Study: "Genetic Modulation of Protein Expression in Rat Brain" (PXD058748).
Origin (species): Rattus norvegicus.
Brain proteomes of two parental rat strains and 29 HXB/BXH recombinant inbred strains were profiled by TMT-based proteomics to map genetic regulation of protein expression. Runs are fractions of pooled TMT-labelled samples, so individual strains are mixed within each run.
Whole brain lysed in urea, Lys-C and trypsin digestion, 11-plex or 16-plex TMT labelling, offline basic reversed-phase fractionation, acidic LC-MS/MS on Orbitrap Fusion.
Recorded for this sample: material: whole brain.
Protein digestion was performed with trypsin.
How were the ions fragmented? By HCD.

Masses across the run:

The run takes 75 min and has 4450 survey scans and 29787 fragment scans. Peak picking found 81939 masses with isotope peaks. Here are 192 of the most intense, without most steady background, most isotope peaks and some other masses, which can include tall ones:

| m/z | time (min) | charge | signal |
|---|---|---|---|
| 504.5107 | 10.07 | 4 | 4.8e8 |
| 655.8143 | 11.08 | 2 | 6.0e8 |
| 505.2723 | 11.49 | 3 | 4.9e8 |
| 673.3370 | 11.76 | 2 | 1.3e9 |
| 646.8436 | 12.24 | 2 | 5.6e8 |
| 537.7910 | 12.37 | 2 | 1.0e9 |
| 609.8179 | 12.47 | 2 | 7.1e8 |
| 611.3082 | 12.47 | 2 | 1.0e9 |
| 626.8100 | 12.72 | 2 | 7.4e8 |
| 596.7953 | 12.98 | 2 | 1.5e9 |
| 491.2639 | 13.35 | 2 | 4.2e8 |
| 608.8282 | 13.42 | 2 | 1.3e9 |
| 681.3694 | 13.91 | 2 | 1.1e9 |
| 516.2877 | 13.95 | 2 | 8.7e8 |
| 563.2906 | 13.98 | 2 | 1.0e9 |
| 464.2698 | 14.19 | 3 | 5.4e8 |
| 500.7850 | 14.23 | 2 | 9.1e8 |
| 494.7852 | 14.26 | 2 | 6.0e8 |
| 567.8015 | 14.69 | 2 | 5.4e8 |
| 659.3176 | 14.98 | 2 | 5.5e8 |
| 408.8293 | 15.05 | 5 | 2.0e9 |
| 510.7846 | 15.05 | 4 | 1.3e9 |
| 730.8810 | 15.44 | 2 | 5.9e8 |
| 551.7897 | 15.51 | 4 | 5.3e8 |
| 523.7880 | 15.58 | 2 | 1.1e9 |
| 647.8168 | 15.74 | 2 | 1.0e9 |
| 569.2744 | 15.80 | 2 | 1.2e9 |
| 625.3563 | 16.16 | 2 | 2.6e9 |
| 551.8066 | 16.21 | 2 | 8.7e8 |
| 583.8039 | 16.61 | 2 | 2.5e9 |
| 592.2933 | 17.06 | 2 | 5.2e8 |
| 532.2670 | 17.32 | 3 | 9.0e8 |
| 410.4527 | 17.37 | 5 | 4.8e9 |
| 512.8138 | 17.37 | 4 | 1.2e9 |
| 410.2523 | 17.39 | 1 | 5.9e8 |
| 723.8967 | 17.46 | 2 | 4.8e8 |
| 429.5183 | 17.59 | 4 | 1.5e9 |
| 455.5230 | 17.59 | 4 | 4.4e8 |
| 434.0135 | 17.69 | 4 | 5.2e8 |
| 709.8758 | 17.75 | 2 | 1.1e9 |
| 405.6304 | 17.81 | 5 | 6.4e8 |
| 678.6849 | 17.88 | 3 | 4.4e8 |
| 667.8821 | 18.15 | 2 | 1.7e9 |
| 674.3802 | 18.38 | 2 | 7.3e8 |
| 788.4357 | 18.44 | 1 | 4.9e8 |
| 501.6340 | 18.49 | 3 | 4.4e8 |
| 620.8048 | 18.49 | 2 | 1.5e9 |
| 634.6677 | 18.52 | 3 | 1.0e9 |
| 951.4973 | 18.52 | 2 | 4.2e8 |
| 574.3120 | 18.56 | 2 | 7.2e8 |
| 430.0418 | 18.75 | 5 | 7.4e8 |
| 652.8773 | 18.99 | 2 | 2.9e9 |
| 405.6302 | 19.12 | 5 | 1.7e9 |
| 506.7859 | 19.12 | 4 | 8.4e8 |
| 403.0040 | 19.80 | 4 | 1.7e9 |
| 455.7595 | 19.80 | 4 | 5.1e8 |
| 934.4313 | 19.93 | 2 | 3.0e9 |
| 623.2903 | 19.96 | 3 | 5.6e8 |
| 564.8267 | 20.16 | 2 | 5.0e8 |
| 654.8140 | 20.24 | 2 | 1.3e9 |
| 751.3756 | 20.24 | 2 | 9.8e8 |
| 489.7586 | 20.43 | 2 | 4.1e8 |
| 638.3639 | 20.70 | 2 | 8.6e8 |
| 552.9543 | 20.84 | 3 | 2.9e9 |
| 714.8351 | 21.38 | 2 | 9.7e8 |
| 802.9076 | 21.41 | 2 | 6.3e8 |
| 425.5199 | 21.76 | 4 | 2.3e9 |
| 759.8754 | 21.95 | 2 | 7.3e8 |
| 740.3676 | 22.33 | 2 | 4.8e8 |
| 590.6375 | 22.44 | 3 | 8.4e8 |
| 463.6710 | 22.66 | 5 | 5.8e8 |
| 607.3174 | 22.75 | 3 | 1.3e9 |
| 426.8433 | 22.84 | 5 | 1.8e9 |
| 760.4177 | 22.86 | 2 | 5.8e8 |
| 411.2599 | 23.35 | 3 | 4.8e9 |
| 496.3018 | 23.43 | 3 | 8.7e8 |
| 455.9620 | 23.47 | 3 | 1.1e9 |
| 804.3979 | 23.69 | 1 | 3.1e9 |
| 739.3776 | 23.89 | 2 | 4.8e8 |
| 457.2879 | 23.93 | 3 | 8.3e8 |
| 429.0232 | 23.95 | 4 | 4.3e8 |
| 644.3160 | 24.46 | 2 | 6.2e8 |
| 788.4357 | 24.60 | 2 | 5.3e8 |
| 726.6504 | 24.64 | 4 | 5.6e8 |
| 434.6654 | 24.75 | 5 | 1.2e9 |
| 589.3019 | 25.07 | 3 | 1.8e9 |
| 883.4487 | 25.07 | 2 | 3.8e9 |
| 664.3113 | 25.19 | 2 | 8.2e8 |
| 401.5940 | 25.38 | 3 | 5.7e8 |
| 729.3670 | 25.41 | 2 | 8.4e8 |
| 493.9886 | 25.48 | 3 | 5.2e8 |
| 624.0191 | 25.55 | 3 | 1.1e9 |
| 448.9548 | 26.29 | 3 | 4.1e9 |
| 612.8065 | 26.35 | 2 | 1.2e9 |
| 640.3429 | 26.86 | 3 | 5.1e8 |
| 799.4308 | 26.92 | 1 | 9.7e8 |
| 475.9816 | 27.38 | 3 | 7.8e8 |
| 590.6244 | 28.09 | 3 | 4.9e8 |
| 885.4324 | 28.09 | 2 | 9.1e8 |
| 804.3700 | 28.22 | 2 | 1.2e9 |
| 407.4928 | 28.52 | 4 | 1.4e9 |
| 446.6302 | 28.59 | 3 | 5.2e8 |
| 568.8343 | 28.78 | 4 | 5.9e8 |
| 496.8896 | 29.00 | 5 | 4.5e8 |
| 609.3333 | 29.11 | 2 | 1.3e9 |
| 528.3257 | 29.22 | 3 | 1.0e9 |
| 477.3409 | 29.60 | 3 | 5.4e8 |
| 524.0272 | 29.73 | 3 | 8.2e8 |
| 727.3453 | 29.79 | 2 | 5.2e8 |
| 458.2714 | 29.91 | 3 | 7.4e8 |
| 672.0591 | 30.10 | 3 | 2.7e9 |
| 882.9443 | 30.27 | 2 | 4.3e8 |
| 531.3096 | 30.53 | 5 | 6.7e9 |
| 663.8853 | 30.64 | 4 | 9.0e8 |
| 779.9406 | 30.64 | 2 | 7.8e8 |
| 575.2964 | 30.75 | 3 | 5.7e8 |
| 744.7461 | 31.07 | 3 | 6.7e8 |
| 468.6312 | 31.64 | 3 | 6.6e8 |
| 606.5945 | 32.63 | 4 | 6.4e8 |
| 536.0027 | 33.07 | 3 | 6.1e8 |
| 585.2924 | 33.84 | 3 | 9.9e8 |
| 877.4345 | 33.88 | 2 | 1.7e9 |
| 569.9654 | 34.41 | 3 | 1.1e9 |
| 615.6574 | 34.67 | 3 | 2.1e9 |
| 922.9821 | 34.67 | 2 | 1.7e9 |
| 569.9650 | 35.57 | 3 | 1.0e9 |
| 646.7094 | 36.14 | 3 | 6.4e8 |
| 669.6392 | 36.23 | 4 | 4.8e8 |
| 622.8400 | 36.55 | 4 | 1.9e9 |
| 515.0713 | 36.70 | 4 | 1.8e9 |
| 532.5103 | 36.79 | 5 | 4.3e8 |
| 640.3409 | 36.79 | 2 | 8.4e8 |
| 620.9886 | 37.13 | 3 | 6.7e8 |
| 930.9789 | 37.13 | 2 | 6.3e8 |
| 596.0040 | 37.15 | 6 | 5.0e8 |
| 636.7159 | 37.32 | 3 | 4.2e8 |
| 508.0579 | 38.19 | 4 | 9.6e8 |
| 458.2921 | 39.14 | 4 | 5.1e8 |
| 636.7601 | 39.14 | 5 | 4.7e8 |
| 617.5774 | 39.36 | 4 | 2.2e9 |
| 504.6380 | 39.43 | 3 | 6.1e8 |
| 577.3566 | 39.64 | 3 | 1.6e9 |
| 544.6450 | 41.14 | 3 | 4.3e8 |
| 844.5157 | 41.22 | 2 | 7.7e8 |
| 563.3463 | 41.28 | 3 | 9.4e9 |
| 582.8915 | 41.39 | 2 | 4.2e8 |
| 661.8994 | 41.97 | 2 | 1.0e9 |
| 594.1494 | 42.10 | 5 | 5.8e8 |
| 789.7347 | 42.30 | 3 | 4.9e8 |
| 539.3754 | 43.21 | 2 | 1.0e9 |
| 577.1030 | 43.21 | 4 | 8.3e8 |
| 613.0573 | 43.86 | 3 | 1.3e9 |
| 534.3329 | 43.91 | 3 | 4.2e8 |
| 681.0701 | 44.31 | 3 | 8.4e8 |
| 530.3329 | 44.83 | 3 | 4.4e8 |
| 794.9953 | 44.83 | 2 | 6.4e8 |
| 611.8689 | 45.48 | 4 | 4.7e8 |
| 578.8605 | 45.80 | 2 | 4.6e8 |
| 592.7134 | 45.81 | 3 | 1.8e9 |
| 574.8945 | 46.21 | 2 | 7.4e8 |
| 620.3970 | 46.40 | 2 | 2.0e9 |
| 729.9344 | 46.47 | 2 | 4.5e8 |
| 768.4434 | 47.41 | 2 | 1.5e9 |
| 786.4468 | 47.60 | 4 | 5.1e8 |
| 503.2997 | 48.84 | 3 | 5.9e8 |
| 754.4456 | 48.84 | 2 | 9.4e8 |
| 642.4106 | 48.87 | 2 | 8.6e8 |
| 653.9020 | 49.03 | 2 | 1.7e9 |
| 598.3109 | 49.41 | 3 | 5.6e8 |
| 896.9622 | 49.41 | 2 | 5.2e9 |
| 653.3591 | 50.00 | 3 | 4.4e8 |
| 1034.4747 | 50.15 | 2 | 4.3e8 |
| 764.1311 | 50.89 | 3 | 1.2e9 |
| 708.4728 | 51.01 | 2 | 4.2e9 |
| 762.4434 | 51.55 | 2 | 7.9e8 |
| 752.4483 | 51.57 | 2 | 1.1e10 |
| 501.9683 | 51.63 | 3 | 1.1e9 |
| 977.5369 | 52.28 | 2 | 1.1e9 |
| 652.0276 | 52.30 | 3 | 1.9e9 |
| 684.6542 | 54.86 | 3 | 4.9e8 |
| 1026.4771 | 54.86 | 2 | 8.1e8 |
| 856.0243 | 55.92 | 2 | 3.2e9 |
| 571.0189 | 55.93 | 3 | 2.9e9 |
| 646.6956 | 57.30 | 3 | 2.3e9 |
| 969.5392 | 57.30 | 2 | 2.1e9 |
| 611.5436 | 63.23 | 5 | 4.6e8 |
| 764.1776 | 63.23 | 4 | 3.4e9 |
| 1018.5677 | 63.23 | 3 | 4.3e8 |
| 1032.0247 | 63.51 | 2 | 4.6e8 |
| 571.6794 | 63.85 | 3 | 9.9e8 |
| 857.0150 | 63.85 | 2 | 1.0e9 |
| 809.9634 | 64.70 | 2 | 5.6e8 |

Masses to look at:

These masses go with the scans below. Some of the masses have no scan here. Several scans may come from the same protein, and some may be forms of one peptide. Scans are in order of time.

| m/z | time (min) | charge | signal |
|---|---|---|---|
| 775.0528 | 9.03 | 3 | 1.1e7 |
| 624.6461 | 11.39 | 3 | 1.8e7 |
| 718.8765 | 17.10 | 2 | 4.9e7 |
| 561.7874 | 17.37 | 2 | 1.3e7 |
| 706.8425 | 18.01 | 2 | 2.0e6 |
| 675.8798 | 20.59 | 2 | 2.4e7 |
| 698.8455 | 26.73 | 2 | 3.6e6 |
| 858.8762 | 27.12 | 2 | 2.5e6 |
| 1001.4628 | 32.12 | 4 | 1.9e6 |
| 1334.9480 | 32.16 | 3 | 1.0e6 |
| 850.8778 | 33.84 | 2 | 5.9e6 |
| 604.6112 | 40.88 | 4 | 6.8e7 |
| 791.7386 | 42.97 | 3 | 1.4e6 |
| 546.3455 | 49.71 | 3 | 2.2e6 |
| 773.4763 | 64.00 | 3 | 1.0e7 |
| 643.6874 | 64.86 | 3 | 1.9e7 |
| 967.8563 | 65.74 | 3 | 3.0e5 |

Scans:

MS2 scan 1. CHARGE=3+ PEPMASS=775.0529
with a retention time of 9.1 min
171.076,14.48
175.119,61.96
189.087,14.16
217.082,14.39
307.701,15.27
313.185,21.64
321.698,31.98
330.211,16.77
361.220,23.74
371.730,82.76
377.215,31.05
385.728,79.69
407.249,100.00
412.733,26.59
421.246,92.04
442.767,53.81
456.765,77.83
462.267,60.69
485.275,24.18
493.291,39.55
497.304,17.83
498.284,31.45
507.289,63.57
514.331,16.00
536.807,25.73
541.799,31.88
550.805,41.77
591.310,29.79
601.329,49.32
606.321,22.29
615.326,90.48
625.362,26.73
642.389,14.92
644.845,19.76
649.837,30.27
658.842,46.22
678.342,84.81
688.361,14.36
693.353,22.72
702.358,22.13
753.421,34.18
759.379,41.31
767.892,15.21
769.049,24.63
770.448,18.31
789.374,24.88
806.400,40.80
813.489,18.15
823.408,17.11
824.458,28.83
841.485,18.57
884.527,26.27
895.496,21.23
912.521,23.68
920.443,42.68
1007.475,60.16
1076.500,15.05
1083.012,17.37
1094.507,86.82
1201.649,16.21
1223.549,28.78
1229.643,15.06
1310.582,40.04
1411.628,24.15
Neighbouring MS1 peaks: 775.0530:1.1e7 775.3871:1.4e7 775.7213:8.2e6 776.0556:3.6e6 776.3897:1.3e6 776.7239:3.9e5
Assignment: [+229.1629]-RQQQAATSESSNQSETSVR (confidence 0.99)
Source protein: E3 ubiquitin-protein ligase HUWE1 (Huwe1, P51593)
Fragment annotation: 421.246 is b5^2+, 615.326 is b9^2+, 1094.507 is y10, 678.342 is y6, 385.728 is b4^2+, 456.765 is b6^2+, 507.289 is b7^2+, 175.119 is y1, 462.267 is y4, 1007.475 is y9, 658.842 is b10^2+, 920.443 is y8, 550.805 is b8^2+, 759.379 is b12^2+, 806.400 is y7, 1310.582 is y12, 753.421 is b4-NH3, 321.698 is b3^2+, 541.799 is b8-H2O^2+, 498.284 is b7-H2O^2+, 377.215 is b4-NH3^2+, 649.837 is b10-H2O^2+, 591.310 is y5, 824.458 is b5-NH3, 1223.549 is y11, 625.362 is b3-NH3, 412.733 is b5-NH3^2+, 884.527 is a6, 789.374 is y7-NH3, 769.049 is p-H2O^3+, 1411.628 is y13, 361.220 is y3, 912.521 is b6, 693.353 is b11-H2O^2+, 606.321 is b9-H2O^2+, 702.358 is b11^2+, 313.185 is b3-NH3^2+, 895.496 is b6-NH3, 841.485 is b5, 770.448 is b4, 813.489 is a5, 497.304 is b2-NH3, 823.408 is b13^2+, 1201.649 is a9, 514.331 is b2, 1229.643 is b9, 1076.500 is y10-H2O, 642.389 is b3, 171.076 is internal TS-H2O, 217.082 is internal SE, 189.087 is internal TS

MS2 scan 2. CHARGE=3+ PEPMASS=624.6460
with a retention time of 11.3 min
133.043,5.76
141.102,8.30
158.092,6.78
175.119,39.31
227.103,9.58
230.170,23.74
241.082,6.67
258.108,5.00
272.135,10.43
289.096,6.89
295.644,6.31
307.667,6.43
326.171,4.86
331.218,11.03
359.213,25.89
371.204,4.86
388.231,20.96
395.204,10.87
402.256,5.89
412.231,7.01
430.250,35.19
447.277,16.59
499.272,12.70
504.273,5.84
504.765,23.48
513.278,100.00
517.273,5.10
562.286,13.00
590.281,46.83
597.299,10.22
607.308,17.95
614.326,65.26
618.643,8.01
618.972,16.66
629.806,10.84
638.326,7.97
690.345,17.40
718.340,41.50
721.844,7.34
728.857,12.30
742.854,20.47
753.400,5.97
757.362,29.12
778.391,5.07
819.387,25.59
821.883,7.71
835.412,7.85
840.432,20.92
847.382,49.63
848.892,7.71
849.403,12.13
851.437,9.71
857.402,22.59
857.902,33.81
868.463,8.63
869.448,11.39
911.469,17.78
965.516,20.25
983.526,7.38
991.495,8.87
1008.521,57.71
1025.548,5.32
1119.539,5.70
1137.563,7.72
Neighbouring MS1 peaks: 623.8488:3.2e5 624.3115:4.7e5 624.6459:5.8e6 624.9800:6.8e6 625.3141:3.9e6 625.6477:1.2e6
Assignment: [+229.1629]-EAC[+57.0215]QEPASRPEVNR (confidence 0.99)
Source protein: Proline-rich transmembrane protein 2 (Prrt2, D3ZFB6)
Fragment annotation: 513.278 is y9^2+, 614.326 is y5, 1008.521 is y9-NH3, 847.382 is b5, 590.281 is b3, 718.340 is b4, 175.119 is y1, 430.250 is b2, 757.362 is y13^2+, 359.213 is b1, 819.387 is a5, 230.170 is whole tag, 504.765 is y9-NH3^2+, 388.231 is y3, 840.432 is y7-NH3, 742.854 is b11^2+, 911.469 is y8-NH3, 690.345 is a4, 618.972 is p-NH3^3+, 562.286 is a3, 849.403 is b13^2+, 331.218 is a1, 629.806 is b9^2+, 272.135 is y2-NH3, 597.299 is y5-NH3, 227.103 is internal EP, 618.643 is p-H2O^3+, 638.326 is internal PASRPE, 1137.563 is y10-NH3, 721.844 is y12^2+, 412.231 is internal PASR, 289.096 is internal C[+57.0215]Q, 158.092 is y1-NH3, 307.667 is y5^2+, 753.400 is y6-NH3, 402.256 is a2, 504.273 is y9-H2O^2+, 133.043 is immonium C(cam), 1025.548 is y9, 517.273 is y4, 258.108 is internal QE, 326.171 is internal PEV, 371.204 is y3-NH3

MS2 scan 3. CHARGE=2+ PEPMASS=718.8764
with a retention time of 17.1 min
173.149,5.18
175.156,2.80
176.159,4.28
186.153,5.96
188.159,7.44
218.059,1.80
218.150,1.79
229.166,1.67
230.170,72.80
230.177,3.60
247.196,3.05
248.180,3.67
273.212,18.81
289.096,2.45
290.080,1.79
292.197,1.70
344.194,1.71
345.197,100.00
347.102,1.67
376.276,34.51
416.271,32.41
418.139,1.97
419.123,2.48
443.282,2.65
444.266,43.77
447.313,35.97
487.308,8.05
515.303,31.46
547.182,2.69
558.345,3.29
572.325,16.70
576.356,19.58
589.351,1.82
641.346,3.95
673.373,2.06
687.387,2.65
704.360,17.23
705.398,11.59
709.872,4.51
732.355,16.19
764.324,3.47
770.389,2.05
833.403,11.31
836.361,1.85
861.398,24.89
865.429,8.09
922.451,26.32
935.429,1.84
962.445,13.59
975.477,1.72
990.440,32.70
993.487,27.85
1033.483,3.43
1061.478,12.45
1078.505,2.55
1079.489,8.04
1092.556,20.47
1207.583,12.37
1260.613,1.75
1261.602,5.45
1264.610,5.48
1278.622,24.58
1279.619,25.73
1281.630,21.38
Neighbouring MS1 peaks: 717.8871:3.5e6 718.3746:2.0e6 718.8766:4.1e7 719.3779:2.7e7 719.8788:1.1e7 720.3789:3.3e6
Assignment: [+229.1629]-DVAGC[+57.0215]EEAK[+229.1629] (confidence 0.99)
Source protein: AFG3 like matrix AAA peptidase subunit 2 (Afg3l2, F1LN92)
Fragment annotation: 345.197 is b1, 230.170 is whole tag, 444.266 is b2, 447.313 is y2, 376.276 is y1, 990.440 is b7, 416.271 is a2, 515.303 is b3, 993.487 is y7, 922.451 is y6, 861.398 is b6, 1092.556 is y8, 576.356 is y3, 704.360 is a5, 572.325 is b4, 732.355 is b5, 962.445 is a7, 1061.478 is b8, 705.398 is y4, 833.403 is a6, 865.429 is y5, 487.308 is a3, 709.872 is p-H2O^2+, 1033.483 is a8, 558.345 is y3-H2O, 687.387 is y4-H2O, 419.123 is internal C[+57.0215]EE, 289.096 is internal AGC[+57.0215], 418.139 is internal AGC[+57.0215]E, 218.059 is internal GC[+57.0215], 290.080 is internal C[+57.0215]E, 975.477 is y7-H2O, 344.194 is y4-H2O^2+, 347.102 is internal GC[+57.0215]E

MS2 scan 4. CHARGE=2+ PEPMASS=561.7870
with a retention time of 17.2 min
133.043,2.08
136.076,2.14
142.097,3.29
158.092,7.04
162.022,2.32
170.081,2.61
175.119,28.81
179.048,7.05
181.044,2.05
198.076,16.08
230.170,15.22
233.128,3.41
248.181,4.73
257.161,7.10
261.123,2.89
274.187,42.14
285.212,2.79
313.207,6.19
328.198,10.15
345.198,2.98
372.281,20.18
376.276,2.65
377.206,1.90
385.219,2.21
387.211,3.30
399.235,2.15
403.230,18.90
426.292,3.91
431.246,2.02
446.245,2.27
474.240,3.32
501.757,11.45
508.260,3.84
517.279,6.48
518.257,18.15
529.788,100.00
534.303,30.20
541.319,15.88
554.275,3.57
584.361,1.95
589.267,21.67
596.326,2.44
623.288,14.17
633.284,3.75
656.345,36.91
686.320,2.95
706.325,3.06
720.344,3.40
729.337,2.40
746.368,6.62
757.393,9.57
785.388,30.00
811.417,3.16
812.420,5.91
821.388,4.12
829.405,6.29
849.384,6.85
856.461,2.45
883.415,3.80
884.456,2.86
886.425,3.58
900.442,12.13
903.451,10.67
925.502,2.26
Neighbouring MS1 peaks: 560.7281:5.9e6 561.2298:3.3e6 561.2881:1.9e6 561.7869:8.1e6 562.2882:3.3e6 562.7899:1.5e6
Assignment: [+229.1629]-M[+15.9949]IDDEVR (confidence 0.99)
Source protein: AFG3 like matrix AAA peptidase subunit 2 (Afg3l2, F1LN92)
Fragment annotation: 529.788 is p-CH4SO^2+, 274.187 is y2, 656.345 is b4-CH4SO, 785.388 is b5-CH4SO, 175.119 is y1, 403.230 is y3, 518.257 is y4, 541.319 is b3-CH4SO, 230.170 is whole tag, 257.161 is y2-NH3, 158.092 is y1-NH3, 849.384 is b5, 746.368 is y6, 821.388 is a5, 426.292 is b2-CH4SO, 633.284 is y5, 720.344 is b4, 884.456 is b6-CH4SO, 729.337 is y6-NH3, 385.219 is y3-H2O, 377.206 is b1

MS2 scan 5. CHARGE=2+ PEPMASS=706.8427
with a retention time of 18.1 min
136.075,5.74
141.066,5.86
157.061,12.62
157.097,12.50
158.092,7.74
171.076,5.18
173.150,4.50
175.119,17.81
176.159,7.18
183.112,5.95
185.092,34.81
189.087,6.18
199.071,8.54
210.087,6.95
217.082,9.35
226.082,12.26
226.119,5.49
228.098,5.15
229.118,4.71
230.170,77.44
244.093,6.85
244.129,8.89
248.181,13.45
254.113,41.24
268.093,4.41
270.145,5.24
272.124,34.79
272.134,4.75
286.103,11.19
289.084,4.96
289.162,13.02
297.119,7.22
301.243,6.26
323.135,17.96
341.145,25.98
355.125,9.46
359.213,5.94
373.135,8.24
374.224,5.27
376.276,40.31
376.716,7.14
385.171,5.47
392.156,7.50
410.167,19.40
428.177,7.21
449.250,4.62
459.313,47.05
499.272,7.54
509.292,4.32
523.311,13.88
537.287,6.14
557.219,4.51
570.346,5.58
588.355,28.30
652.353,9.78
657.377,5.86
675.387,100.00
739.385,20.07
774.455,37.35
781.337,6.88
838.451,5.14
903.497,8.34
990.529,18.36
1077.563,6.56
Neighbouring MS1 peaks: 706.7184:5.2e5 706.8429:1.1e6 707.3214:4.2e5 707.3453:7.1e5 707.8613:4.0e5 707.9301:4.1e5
Assignment: [+42.0106]-AASSSEVSEM[+15.9949]K[+229.1629] (confidence 0.99)
Source protein: Proline-rich transmembrane protein 2 (Prrt2, D3ZFB6)
Fragment annotation: 675.387 is y4-CH4SO, 230.170 is whole tag, 459.313 is y2-CH4SO, 254.113 is b3-H2O, 376.276 is y1, 774.455 is y5-CH4SO, 185.092 is b2, 272.124 is b3, 588.355 is y3-CH4SO, 341.145 is b4-H2O, 739.385 is y4, 990.529 is y7-CH4SO, 523.311 is y2, 157.097 is a2, 652.353 is y3, 244.129 is a3, 903.497 is y6-CH4SO, 428.177 is b5-H2O, 1077.563 is y8-CH4SO, 838.451 is y5, 557.219 is b6-H2O

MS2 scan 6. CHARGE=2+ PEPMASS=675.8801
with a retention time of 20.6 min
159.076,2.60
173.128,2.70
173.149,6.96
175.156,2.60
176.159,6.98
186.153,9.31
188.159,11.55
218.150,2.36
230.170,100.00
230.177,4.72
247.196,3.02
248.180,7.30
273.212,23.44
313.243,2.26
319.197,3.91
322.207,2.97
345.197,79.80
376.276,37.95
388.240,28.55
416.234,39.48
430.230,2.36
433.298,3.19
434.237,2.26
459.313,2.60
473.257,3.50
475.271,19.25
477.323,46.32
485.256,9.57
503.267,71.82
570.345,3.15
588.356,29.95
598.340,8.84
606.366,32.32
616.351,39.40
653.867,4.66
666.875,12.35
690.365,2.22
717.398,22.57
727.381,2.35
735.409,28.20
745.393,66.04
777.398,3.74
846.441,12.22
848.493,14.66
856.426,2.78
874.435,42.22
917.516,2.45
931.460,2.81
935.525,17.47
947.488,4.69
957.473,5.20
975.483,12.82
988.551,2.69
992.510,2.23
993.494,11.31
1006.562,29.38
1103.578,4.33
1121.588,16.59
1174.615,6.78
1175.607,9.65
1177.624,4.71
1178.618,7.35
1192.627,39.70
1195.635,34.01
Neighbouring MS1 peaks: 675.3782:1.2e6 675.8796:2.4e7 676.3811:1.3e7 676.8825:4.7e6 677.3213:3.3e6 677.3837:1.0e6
Assignment: [+229.1629]-DASLEETK[+229.1629] (confidence 0.99)
Source protein: E3 ubiquitin-protein ligase HUWE1 (Huwe1, P51593)
Fragment annotation: 230.170 is whole tag, 345.197 is b1, 503.267 is b3, 745.393 is b5, 477.323 is y2, 874.435 is b6, 416.234 is b2, 616.351 is b4, 376.276 is y1, 606.366 is y3, 588.356 is y3-H2O, 1006.562 is y7, 388.240 is a2, 735.409 is y4, 717.398 is y4-H2O, 475.271 is a3, 935.525 is y6, 848.493 is y5, 975.483 is b7, 666.875 is p-H2O^2+, 846.441 is a6, 485.256 is b3-H2O, 598.340 is b4-H2O, 957.473 is b7-H2O, 947.488 is a7, 856.426 is b6-H2O, 988.551 is y7-H2O, 459.313 is y2-H2O, 159.076 is internal AS, 917.516 is y6-H2O, 727.381 is b5-H2O

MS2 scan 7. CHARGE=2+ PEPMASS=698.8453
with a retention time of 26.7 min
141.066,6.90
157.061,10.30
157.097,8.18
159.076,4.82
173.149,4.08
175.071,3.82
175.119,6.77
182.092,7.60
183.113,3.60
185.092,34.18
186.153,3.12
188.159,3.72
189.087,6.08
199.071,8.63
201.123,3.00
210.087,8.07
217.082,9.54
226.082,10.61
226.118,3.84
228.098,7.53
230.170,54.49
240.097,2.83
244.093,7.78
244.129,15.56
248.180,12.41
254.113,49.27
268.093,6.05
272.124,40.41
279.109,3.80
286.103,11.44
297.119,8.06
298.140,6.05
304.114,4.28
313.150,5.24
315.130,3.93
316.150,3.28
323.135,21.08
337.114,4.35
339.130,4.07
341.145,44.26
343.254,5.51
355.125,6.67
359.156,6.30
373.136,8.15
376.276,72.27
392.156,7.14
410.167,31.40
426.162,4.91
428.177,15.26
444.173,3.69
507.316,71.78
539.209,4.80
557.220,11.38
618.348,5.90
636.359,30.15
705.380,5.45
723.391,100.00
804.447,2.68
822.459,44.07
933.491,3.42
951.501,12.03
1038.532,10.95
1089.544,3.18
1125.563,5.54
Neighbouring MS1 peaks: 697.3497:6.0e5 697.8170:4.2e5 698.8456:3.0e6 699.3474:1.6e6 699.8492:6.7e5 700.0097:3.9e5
Compared with scan 5, this peptide measures about 15.99 Da lighter. The peaks in common include that scan's b2, b3 and y1. Moved by the same mass: that scan's y2 to 507.316, y3 to 636.359, y4 to 723.391, y5 to 822.459.
Assignment: [+42.0106]-AASSSEVSEMK[+229.1629] (confidence 0.99)
Source protein: Proline-rich transmembrane protein 2 (Prrt2, D3ZFB6)
Fragment annotation: 723.391 is y4, 376.276 is y1, 507.316 is y2, 230.170 is whole tag, 254.113 is b3-H2O, 341.145 is b4-H2O, 822.459 is y5, 272.124 is b3, 185.092 is b2, 636.359 is y3, 244.129 is a3, 428.177 is b5-H2O, 951.501 is y6, 286.103 is internal SSE-H2O, 557.220 is b6-H2O, 1038.532 is y7, 157.061 is internal SS-H2O, 217.082 is internal SE, 199.071 is internal SE-H2O, 157.097 is a2, 141.066 is internal AS-H2O, 359.156 is b4, 189.087 is internal SE-CO, 298.140 is internal SEV-H2O, 618.348 is y3-H2O, 1125.563 is y8, 705.380 is y4-H2O, 159.076 is internal AS, 304.114 is internal SSE, 175.071 is internal SS, 933.491 is y6-H2O, 316.150 is internal SEV, 804.447 is y5-H2O

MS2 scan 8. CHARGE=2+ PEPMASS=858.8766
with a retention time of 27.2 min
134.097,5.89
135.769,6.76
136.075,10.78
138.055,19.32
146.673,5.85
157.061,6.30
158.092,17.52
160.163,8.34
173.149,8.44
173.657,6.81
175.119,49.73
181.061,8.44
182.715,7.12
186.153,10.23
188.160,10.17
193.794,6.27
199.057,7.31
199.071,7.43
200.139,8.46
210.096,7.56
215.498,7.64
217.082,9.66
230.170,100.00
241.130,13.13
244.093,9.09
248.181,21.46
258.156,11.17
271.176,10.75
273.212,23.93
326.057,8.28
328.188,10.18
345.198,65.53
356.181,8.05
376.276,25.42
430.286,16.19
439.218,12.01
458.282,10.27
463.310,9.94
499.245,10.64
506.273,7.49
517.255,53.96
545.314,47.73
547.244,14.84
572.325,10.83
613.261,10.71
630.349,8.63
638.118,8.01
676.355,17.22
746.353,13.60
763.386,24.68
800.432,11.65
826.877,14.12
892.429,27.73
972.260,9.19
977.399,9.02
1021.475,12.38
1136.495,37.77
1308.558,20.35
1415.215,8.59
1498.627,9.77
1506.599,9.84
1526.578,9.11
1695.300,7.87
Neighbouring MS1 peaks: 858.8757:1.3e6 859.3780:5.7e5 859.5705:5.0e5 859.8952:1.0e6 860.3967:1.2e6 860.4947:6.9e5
Assignment: [+229.1629]-DLSMSEEDQM[+15.9949]MR (confidence 0.55) or [+229.1629]-DLSMSEEDQMM[+15.9949]R (confidence 0.45)
The site of the modification is ambiguous.
Source protein: E3 ubiquitin-protein ligase HUWE1 (Huwe1, P51593)
Fragment annotation under the best match: 230.170 is whole tag, 345.198 is b1, 517.255 is y4-CH4SO, 175.119 is y1, 545.314 is b3, 1136.495 is b8, 892.429 is b6, 763.386 is b5, 1308.558 is y11-CH4SO, 158.092 is y1-NH3, 676.355 is b4, 430.286 is a2, 826.877 is p-CH4SO^2+, 1021.475 is b7, 458.282 is b2, 977.399 is y8-CH4SO

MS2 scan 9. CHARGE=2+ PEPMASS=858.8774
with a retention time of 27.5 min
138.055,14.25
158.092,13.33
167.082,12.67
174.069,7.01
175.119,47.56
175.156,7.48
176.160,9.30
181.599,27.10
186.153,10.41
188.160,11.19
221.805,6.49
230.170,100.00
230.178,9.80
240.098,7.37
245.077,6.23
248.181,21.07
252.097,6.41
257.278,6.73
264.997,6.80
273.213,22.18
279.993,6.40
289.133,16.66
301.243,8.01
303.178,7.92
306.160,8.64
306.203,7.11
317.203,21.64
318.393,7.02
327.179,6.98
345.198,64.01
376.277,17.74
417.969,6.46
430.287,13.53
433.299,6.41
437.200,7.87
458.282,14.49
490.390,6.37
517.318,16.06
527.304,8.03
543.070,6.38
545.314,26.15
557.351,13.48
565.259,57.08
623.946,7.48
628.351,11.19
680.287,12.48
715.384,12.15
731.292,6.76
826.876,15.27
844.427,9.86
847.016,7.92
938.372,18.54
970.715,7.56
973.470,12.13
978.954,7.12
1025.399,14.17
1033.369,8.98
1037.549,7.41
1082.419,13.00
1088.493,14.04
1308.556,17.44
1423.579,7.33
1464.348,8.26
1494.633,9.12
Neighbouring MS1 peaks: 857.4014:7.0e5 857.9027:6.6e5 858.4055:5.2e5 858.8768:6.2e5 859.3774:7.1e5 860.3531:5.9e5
Assignment: [+229.1629]-DLSM[+15.9949]SEEDQMMR (confidence 0.99)
Source protein: E3 ubiquitin-protein ligase HUWE1 (Huwe1, P51593)
Fragment annotation: 230.170 is whole tag, 345.198 is b1, 565.259 is y4, 175.119 is y1, 545.314 is b3, 317.203 is a1, 938.372 is y7, 1308.556 is y11-CH4SO, 289.133 is y2-NH3, 517.318 is a3, 826.876 is p-CH4SO^2+, 458.282 is b2, 1025.399 is y8, 1088.493 is b8-CH4SO, 430.287 is a2, 158.092 is y1-NH3, 680.287 is y5, 715.384 is b5-CH4SO, 973.470 is b7-CH4SO, 628.351 is b4-CH4SO, 844.427 is b6-CH4SO, 306.160 is y2, 527.304 is b3-H2O, 437.200 is y3

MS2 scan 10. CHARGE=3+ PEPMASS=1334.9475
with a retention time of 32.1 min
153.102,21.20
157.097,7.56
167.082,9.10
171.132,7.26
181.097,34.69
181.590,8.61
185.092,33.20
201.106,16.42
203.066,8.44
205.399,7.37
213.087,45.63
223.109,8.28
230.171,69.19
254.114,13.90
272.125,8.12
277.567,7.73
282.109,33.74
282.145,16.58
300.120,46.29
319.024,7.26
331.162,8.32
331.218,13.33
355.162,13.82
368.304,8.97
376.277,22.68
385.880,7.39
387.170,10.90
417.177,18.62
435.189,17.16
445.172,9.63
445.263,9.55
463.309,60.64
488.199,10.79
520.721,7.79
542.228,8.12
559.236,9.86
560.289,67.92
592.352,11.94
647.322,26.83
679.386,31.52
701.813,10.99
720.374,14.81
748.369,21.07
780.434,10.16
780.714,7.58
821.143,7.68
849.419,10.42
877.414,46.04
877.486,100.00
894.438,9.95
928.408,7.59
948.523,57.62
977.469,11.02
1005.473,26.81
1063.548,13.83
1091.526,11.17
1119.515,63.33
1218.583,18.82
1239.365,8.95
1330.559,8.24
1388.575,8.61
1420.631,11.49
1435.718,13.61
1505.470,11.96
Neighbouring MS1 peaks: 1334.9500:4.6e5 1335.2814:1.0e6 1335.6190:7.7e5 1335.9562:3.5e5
Assignment: [+229.1629]-TNDSTEQNVSDGTPMPDSYPTTPSSTDAPTSESK[+229.1629] (confidence 0.99)
Source protein: E3 ubiquitin-protein ligase HUWE1 (Huwe1, P51593)
Fragment annotation: 877.486 is y6, 230.171 is whole tag, 560.289 is b3, 1119.515 is b8, 463.309 is y2, 948.523 is y7, 300.120 is internal PDS, 877.414 is b6, 213.087 is internal PD, 282.109 is internal PDS-H2O, 185.092 is internal PS, 679.386 is y4, 647.322 is b4, 1005.473 is b7, 376.277 is y1, 748.369 is b5, 1218.583 is b9, 720.374 is a5, 254.114 is internal PSS-H2O, 1063.548 is y8, 1435.718 is y12, 331.218 is b1, 592.352 is y3, 1420.631 is b11, 1091.526 is a8, 387.170 is internal GTPM, 488.199 is internal PSSTD, 849.419 is a6, 780.434 is y5, 559.236 is internal PSSTDA, 445.263 is b2, 167.082 is internal PS-H2O, 203.066 is internal DS, 272.125 is internal PSS, 157.097 is internal PS-CO

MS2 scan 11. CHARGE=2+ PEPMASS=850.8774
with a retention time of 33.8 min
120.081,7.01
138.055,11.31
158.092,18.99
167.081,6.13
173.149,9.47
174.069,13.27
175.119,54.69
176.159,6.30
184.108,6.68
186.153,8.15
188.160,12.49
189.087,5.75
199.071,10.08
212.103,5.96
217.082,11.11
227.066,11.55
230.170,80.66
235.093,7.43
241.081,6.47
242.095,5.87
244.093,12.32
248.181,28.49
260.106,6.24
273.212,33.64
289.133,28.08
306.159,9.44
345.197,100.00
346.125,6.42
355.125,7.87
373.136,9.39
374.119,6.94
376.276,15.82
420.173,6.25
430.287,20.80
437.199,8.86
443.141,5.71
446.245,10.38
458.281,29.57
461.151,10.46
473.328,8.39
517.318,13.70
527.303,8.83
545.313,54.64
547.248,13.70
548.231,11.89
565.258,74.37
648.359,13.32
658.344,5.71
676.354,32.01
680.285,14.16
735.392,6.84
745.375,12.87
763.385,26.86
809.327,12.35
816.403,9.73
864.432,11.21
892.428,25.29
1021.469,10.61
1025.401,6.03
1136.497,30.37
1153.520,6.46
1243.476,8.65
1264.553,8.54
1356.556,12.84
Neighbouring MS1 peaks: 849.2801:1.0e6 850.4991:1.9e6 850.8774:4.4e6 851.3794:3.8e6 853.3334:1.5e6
Compared with scan 9, the neutral mass is about 16.00 Da lighter. The peaks in common include scan 9's b2, b3, y1, y2, y3, y4, y5 and y8.
Assignment: [+229.1629]-DLSMSEEDQMMR (confidence 0.99)
Source protein: E3 ubiquitin-protein ligase HUWE1 (Huwe1, P51593)
Fragment annotation: 345.197 is b1, 230.170 is whole tag, 565.258 is y4, 175.119 is y1, 545.313 is b3, 676.354 is b4, 1136.497 is b8, 458.281 is b2, 289.133 is y2-NH3, 763.385 is b5, 892.428 is b6, 430.287 is a2, 158.092 is y1-NH3, 680.285 is y5, 517.318 is a3, 547.248 is y4-H2O, 648.359 is a4, 745.375 is b5-H2O, 1356.556 is y11, 809.327 is y6, 244.093 is internal DQ, 548.231 is y4-NH3, 864.432 is a6, 217.082 is internal SE, 1021.469 is b7, 461.151 is internal SEED, 199.071 is internal SE-H2O, 306.159 is y2, 373.136 is internal EDQ, 437.199 is y3, 527.303 is b3-H2O, 1243.476 is y10, 1264.553 is b9, 355.125 is internal EDQ-H2O, 374.119 is internal EED, 735.392 is a5, 346.125 is internal SEE, 420.173 is y3-NH3, 260.106 is internal QM, 1025.401 is y8, 189.087 is internal SE-CO, 658.344 is b4-H2O

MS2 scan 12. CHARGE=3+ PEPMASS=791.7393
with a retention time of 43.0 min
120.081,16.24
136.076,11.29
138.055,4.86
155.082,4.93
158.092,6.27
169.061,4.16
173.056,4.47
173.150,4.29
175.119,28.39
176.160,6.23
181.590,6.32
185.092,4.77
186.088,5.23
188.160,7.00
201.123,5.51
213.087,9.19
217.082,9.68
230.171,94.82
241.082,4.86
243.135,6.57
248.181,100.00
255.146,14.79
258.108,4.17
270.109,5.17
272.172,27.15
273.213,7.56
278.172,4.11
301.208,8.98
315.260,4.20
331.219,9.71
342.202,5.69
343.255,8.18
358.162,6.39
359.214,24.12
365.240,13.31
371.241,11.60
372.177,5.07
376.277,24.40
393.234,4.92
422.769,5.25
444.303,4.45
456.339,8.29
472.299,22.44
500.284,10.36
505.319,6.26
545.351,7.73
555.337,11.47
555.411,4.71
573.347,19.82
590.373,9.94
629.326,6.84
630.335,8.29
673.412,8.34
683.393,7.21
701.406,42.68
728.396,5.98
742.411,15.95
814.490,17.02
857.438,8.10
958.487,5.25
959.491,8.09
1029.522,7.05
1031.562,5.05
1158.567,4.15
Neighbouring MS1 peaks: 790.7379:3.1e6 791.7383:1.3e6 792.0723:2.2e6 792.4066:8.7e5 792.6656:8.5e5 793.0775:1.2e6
Assignment: [+229.1629]-EITQLTDGQEATDLEEVPR (confidence 0.99)
Source protein: Coiled-coil domain containing 149 (Ccdc149, A0A8I6ARX4)
Fragment annotation: 230.171 is whole tag, 701.406 is b4, 175.119 is y1, 272.172 is y2, 359.214 is b1, 472.299 is b2, 573.347 is b3, 814.490 is b5, 742.411 is y6, 255.146 is y2-NH3, 371.241 is y3, 555.337 is b3-H2O, 500.284 is y4, 331.219 is a1, 673.412 is a4, 857.438 is y7, 545.351 is a3, 683.393 is b4-H2O, 1029.522 is y9, 629.326 is y5, 358.162 is internal DLE, 158.092 is y1-NH3, 958.487 is y8, 372.177 is internal LEE, 444.303 is a2, 1158.567 is y10

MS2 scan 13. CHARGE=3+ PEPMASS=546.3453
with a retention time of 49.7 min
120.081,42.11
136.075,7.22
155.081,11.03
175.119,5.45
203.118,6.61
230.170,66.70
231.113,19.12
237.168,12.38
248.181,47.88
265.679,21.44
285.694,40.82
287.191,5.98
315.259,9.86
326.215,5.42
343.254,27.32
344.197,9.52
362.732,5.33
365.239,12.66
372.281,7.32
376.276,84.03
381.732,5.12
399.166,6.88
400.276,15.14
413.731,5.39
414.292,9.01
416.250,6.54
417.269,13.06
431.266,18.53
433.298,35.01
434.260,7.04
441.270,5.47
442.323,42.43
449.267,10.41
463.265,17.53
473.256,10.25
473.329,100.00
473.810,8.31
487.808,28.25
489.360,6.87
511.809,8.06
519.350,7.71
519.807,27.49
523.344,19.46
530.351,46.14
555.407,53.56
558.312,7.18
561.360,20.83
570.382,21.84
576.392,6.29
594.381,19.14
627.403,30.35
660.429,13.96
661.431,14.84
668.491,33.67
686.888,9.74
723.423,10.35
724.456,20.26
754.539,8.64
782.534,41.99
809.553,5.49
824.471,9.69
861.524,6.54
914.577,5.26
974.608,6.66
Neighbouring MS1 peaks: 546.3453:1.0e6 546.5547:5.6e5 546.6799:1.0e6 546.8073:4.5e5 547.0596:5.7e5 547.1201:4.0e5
Assignment: [+229.1629]-LVLLNMPGPPK[+229.1629] (confidence 0.99)
Source protein: Solute carrier family 12 member 4 (Slc12a4, Q63632) (or a close relative)
Fragment annotation: 473.329 is y2, 376.276 is y1, 230.170 is whole tag, 555.407 is b3, 442.323 is b2, 782.534 is b5, 285.694 is y3^2+, 668.491 is b4, 627.403 is y4, 343.254 is b1, 570.382 is y3, 724.456 is y5, 237.168 is y2^2+, 155.081 is internal PG, 315.259 is a1, 754.539 is a5, 362.732 is y5^2+

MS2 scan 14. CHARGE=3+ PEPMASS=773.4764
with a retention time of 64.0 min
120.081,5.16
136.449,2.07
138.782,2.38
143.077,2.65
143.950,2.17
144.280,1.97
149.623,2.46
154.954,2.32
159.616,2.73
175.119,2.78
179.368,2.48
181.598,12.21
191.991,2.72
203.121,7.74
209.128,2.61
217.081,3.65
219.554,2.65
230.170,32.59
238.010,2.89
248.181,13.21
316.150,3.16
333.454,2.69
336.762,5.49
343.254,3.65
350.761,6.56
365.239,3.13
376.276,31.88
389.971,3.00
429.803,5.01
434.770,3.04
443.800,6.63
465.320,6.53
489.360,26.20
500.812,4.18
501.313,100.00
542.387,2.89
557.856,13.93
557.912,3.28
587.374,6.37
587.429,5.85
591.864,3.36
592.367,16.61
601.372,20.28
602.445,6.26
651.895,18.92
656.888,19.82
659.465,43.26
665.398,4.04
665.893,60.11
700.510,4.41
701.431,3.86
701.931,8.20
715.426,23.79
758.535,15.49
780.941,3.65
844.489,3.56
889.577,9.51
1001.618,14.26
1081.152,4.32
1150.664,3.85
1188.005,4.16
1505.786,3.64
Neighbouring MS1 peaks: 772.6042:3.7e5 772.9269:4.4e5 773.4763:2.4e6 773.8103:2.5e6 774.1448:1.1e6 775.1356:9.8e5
Assignment: [+229.1629]-K[+229.1629]LWDISEVMVGILK[+229.1629] (confidence 0.99)
Source protein: Retinol dehydrogenase 14 (Rdh14, A6HAN7)
Fragment annotation: 501.313 is b4^2+, 665.893 is b7^2+, 659.465 is y4, 230.170 is whole tag, 376.276 is y1, 489.360 is y2, 715.426 is b8^2+, 601.372 is b6^2+, 656.888 is b7-H2O^2+, 592.367 is b6-H2O^2+, 758.535 is y5, 1001.618 is b4, 557.856 is b5^2+, 889.577 is y6, 443.800 is b3^2+, 350.761 is b2^2+, 602.445 is y3, 587.429 is b1, 700.510 is b2, 217.081 is internal SE, 780.941 is b9^2+, 316.150 is internal DIS

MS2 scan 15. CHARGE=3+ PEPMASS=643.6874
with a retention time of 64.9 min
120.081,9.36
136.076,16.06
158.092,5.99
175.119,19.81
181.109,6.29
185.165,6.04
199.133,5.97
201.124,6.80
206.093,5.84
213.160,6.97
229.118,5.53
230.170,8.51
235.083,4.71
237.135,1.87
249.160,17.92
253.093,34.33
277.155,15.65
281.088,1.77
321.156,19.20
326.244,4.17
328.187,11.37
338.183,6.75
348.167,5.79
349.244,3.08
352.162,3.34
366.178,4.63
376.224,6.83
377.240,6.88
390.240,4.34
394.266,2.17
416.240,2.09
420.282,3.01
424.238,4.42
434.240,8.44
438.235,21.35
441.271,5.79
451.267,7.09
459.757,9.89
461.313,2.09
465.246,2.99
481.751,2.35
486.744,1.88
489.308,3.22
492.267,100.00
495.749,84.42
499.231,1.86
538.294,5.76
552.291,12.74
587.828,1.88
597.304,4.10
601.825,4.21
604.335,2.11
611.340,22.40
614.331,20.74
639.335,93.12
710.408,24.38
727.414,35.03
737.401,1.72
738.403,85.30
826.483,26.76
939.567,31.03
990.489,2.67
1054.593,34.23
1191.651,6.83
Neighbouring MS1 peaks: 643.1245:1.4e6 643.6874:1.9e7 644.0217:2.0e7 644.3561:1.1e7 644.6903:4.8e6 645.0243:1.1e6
Assignment: [+229.1629]-FDFVHDLVLYLYR (confidence 0.99)
Source protein: Clathrin heavy chain 1 (Cltc, P11442)
Fragment annotation: 492.267 is b2, 639.335 is b3, 738.403 is b4, 495.749 is b6^2+, 727.414 is y5, 253.093 is internal HD, 1054.593 is y8, 939.567 is y7, 826.483 is y6, 710.408 is a4, 611.340 is a3, 438.235 is b5^2+, 614.331 is y4, 175.119 is y1, 321.156 is y2-NH3, 249.160 is internal LY-CO, 136.076 is immonium Y, 277.155 is internal LY, 552.291 is b7^2+, 328.187 is internal DLV, 120.081 is immonium F, 230.170 is whole tag, 434.240 is y3-NH3, 451.267 is y3, 213.160 is internal LV, 377.240 is b1, 376.224 is internal VLY, 1191.651 is y9, 201.124 is internal DL-CO, 338.183 is y2, 185.165 is internal LV-CO, 158.092 is y1-NH3, 441.271 is internal DLVL, 229.118 is internal DL, 366.178 is internal HDL, 390.240 is internal LYL, 601.825 is b8^2+, 326.244 is internal LVL, 597.304 is y4-NH3, 352.162 is internal VHD, 489.308 is internal LVLY, 349.244 is a1, 465.246 is internal VHDL, 990.489 is b6, 486.744 is b6-H2O^2+, 237.135 is internal VH, 499.231 is internal DFVH

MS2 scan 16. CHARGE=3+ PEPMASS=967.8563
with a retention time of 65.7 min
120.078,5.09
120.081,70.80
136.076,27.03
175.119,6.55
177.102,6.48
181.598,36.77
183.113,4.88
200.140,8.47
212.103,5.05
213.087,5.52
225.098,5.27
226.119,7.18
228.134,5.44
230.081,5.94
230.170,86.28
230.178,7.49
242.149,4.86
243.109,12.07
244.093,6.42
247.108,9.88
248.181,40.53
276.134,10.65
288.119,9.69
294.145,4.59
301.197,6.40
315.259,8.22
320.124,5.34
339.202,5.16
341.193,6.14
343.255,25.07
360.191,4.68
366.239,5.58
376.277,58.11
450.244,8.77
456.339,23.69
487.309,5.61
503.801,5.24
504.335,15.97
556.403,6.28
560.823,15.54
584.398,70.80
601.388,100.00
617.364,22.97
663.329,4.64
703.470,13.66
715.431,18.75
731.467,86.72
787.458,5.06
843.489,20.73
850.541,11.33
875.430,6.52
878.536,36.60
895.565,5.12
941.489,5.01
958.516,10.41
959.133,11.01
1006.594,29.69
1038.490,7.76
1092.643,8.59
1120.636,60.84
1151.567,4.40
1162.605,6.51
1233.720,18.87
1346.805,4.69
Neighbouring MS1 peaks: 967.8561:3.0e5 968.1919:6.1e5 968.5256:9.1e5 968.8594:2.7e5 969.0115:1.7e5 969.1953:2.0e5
Assignment: [+229.1629]-LLQFFQNIIYTEGFDGANPQK[+229.1629] (confidence 0.99)
Source protein: Elongator complex protein 4 (Elp4, F1M086)
Fragment annotation: 601.388 is y3, 731.467 is b4, 230.170 is whole tag, 120.081 is immonium F, 584.398 is b3, 1120.636 is b7, 376.277 is y1, 878.536 is b5, 1006.594 is b6, 136.076 is immonium Y, 343.255 is b1, 456.339 is b2, 843.489 is y6, 1233.720 is b8, 715.431 is y4, 504.335 is y2, 703.470 is a4, 243.109 is internal QN, 850.541 is a5, 276.134 is internal QF, 958.516 is y7, 288.119 is internal TEG, 1092.643 is a7, 200.140 is internal NI-CO, 315.259 is a1, 226.119 is internal PQ, 1162.605 is y9, 244.093 is internal DGA, 301.197 is y3^2+, 556.403 is a3, 487.309 is y2-NH3, 228.134 is internal NI, 320.124 is internal GFD, 212.103 is internal NP, 941.489 is y7-NH3, 242.149 is internal LQ, 1346.805 is b9

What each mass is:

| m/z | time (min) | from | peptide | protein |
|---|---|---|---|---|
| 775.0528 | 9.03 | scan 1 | [+229.1629]-RQQQAATSESSNQSETSVR | Huwe1 |
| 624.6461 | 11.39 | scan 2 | [+229.1629]-EAC[+57.0215]QEPASRPEVNR | Prrt2 |
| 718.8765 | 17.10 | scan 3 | [+229.1629]-DVAGC[+57.0215]EEAK[+229.1629] | Afg3l2 |
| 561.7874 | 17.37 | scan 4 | [+229.1629]-M[+15.9949]IDDEVR | Afg3l2 |
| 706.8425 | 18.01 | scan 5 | [+42.0106]-AASSSEVSEM[+15.9949]K[+229.1629] | Prrt2 |
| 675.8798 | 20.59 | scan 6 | [+229.1629]-DASLEETK[+229.1629] | Huwe1 |
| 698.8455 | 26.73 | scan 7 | [+42.0106]-AASSSEVSEMK[+229.1629] | Prrt2 |
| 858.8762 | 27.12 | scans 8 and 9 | [+229.1629]-DLSM[+15.9949]SEEDQMMR | Huwe1 |
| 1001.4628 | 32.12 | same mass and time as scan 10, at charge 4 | [+229.1629]-TNDSTEQNVSDGTPMPDSYPTTPSSTDAPTSESK[+229.1629] | Huwe1 |
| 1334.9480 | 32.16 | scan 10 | [+229.1629]-TNDSTEQNVSDGTPMPDSYPTTPSSTDAPTSESK[+229.1629] | Huwe1 |
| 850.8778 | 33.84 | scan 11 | [+229.1629]-DLSMSEEDQMMR | Huwe1 |
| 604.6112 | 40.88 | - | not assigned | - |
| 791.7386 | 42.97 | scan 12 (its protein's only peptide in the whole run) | [+229.1629]-EITQLTDGQEATDLEEVPR | Ccdc149 (rests on one peptide) |
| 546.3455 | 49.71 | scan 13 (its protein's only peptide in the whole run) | [+229.1629]-LVLLNMPGPPK[+229.1629] | Slc12a4 (or a close relative) (rests on one peptide) |
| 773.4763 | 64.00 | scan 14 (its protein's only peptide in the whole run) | [+229.1629]-K[+229.1629]LWDISEVMVGILK[+229.1629] | Rdh14 (rests on one peptide) |
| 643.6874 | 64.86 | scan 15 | [+229.1629]-FDFVHDLVLYLYR | Cltc |
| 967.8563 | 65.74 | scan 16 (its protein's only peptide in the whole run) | [+229.1629]-LLQFFQNIIYTEGFDGANPQK[+229.1629] | Elp4 (rests on one peptide) |

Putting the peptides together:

- Scans 1, 6, 8, 9, 10 and 11: 4 peptides of E3 ubiquitin-protein ligase HUWE1 (Huwe1, P51593). These scans cover residues 1442-1453, 1810-1817, 2803-2836 and 3865-3883 of its 4454 residues.
- Scans 2, 5 and 7: 2 peptides of Proline-rich transmembrane protein 2 (Prrt2, D3ZFB6). These scans cover residues 2-12 and 103-116 of its 344 residues.
- Scans 3 and 4: 2 peptides of AFG3 like matrix AAA peptidase subunit 2 (Afg3l2, F1LN92). These scans cover residues 308-316 and 695-701 of its 802 residues.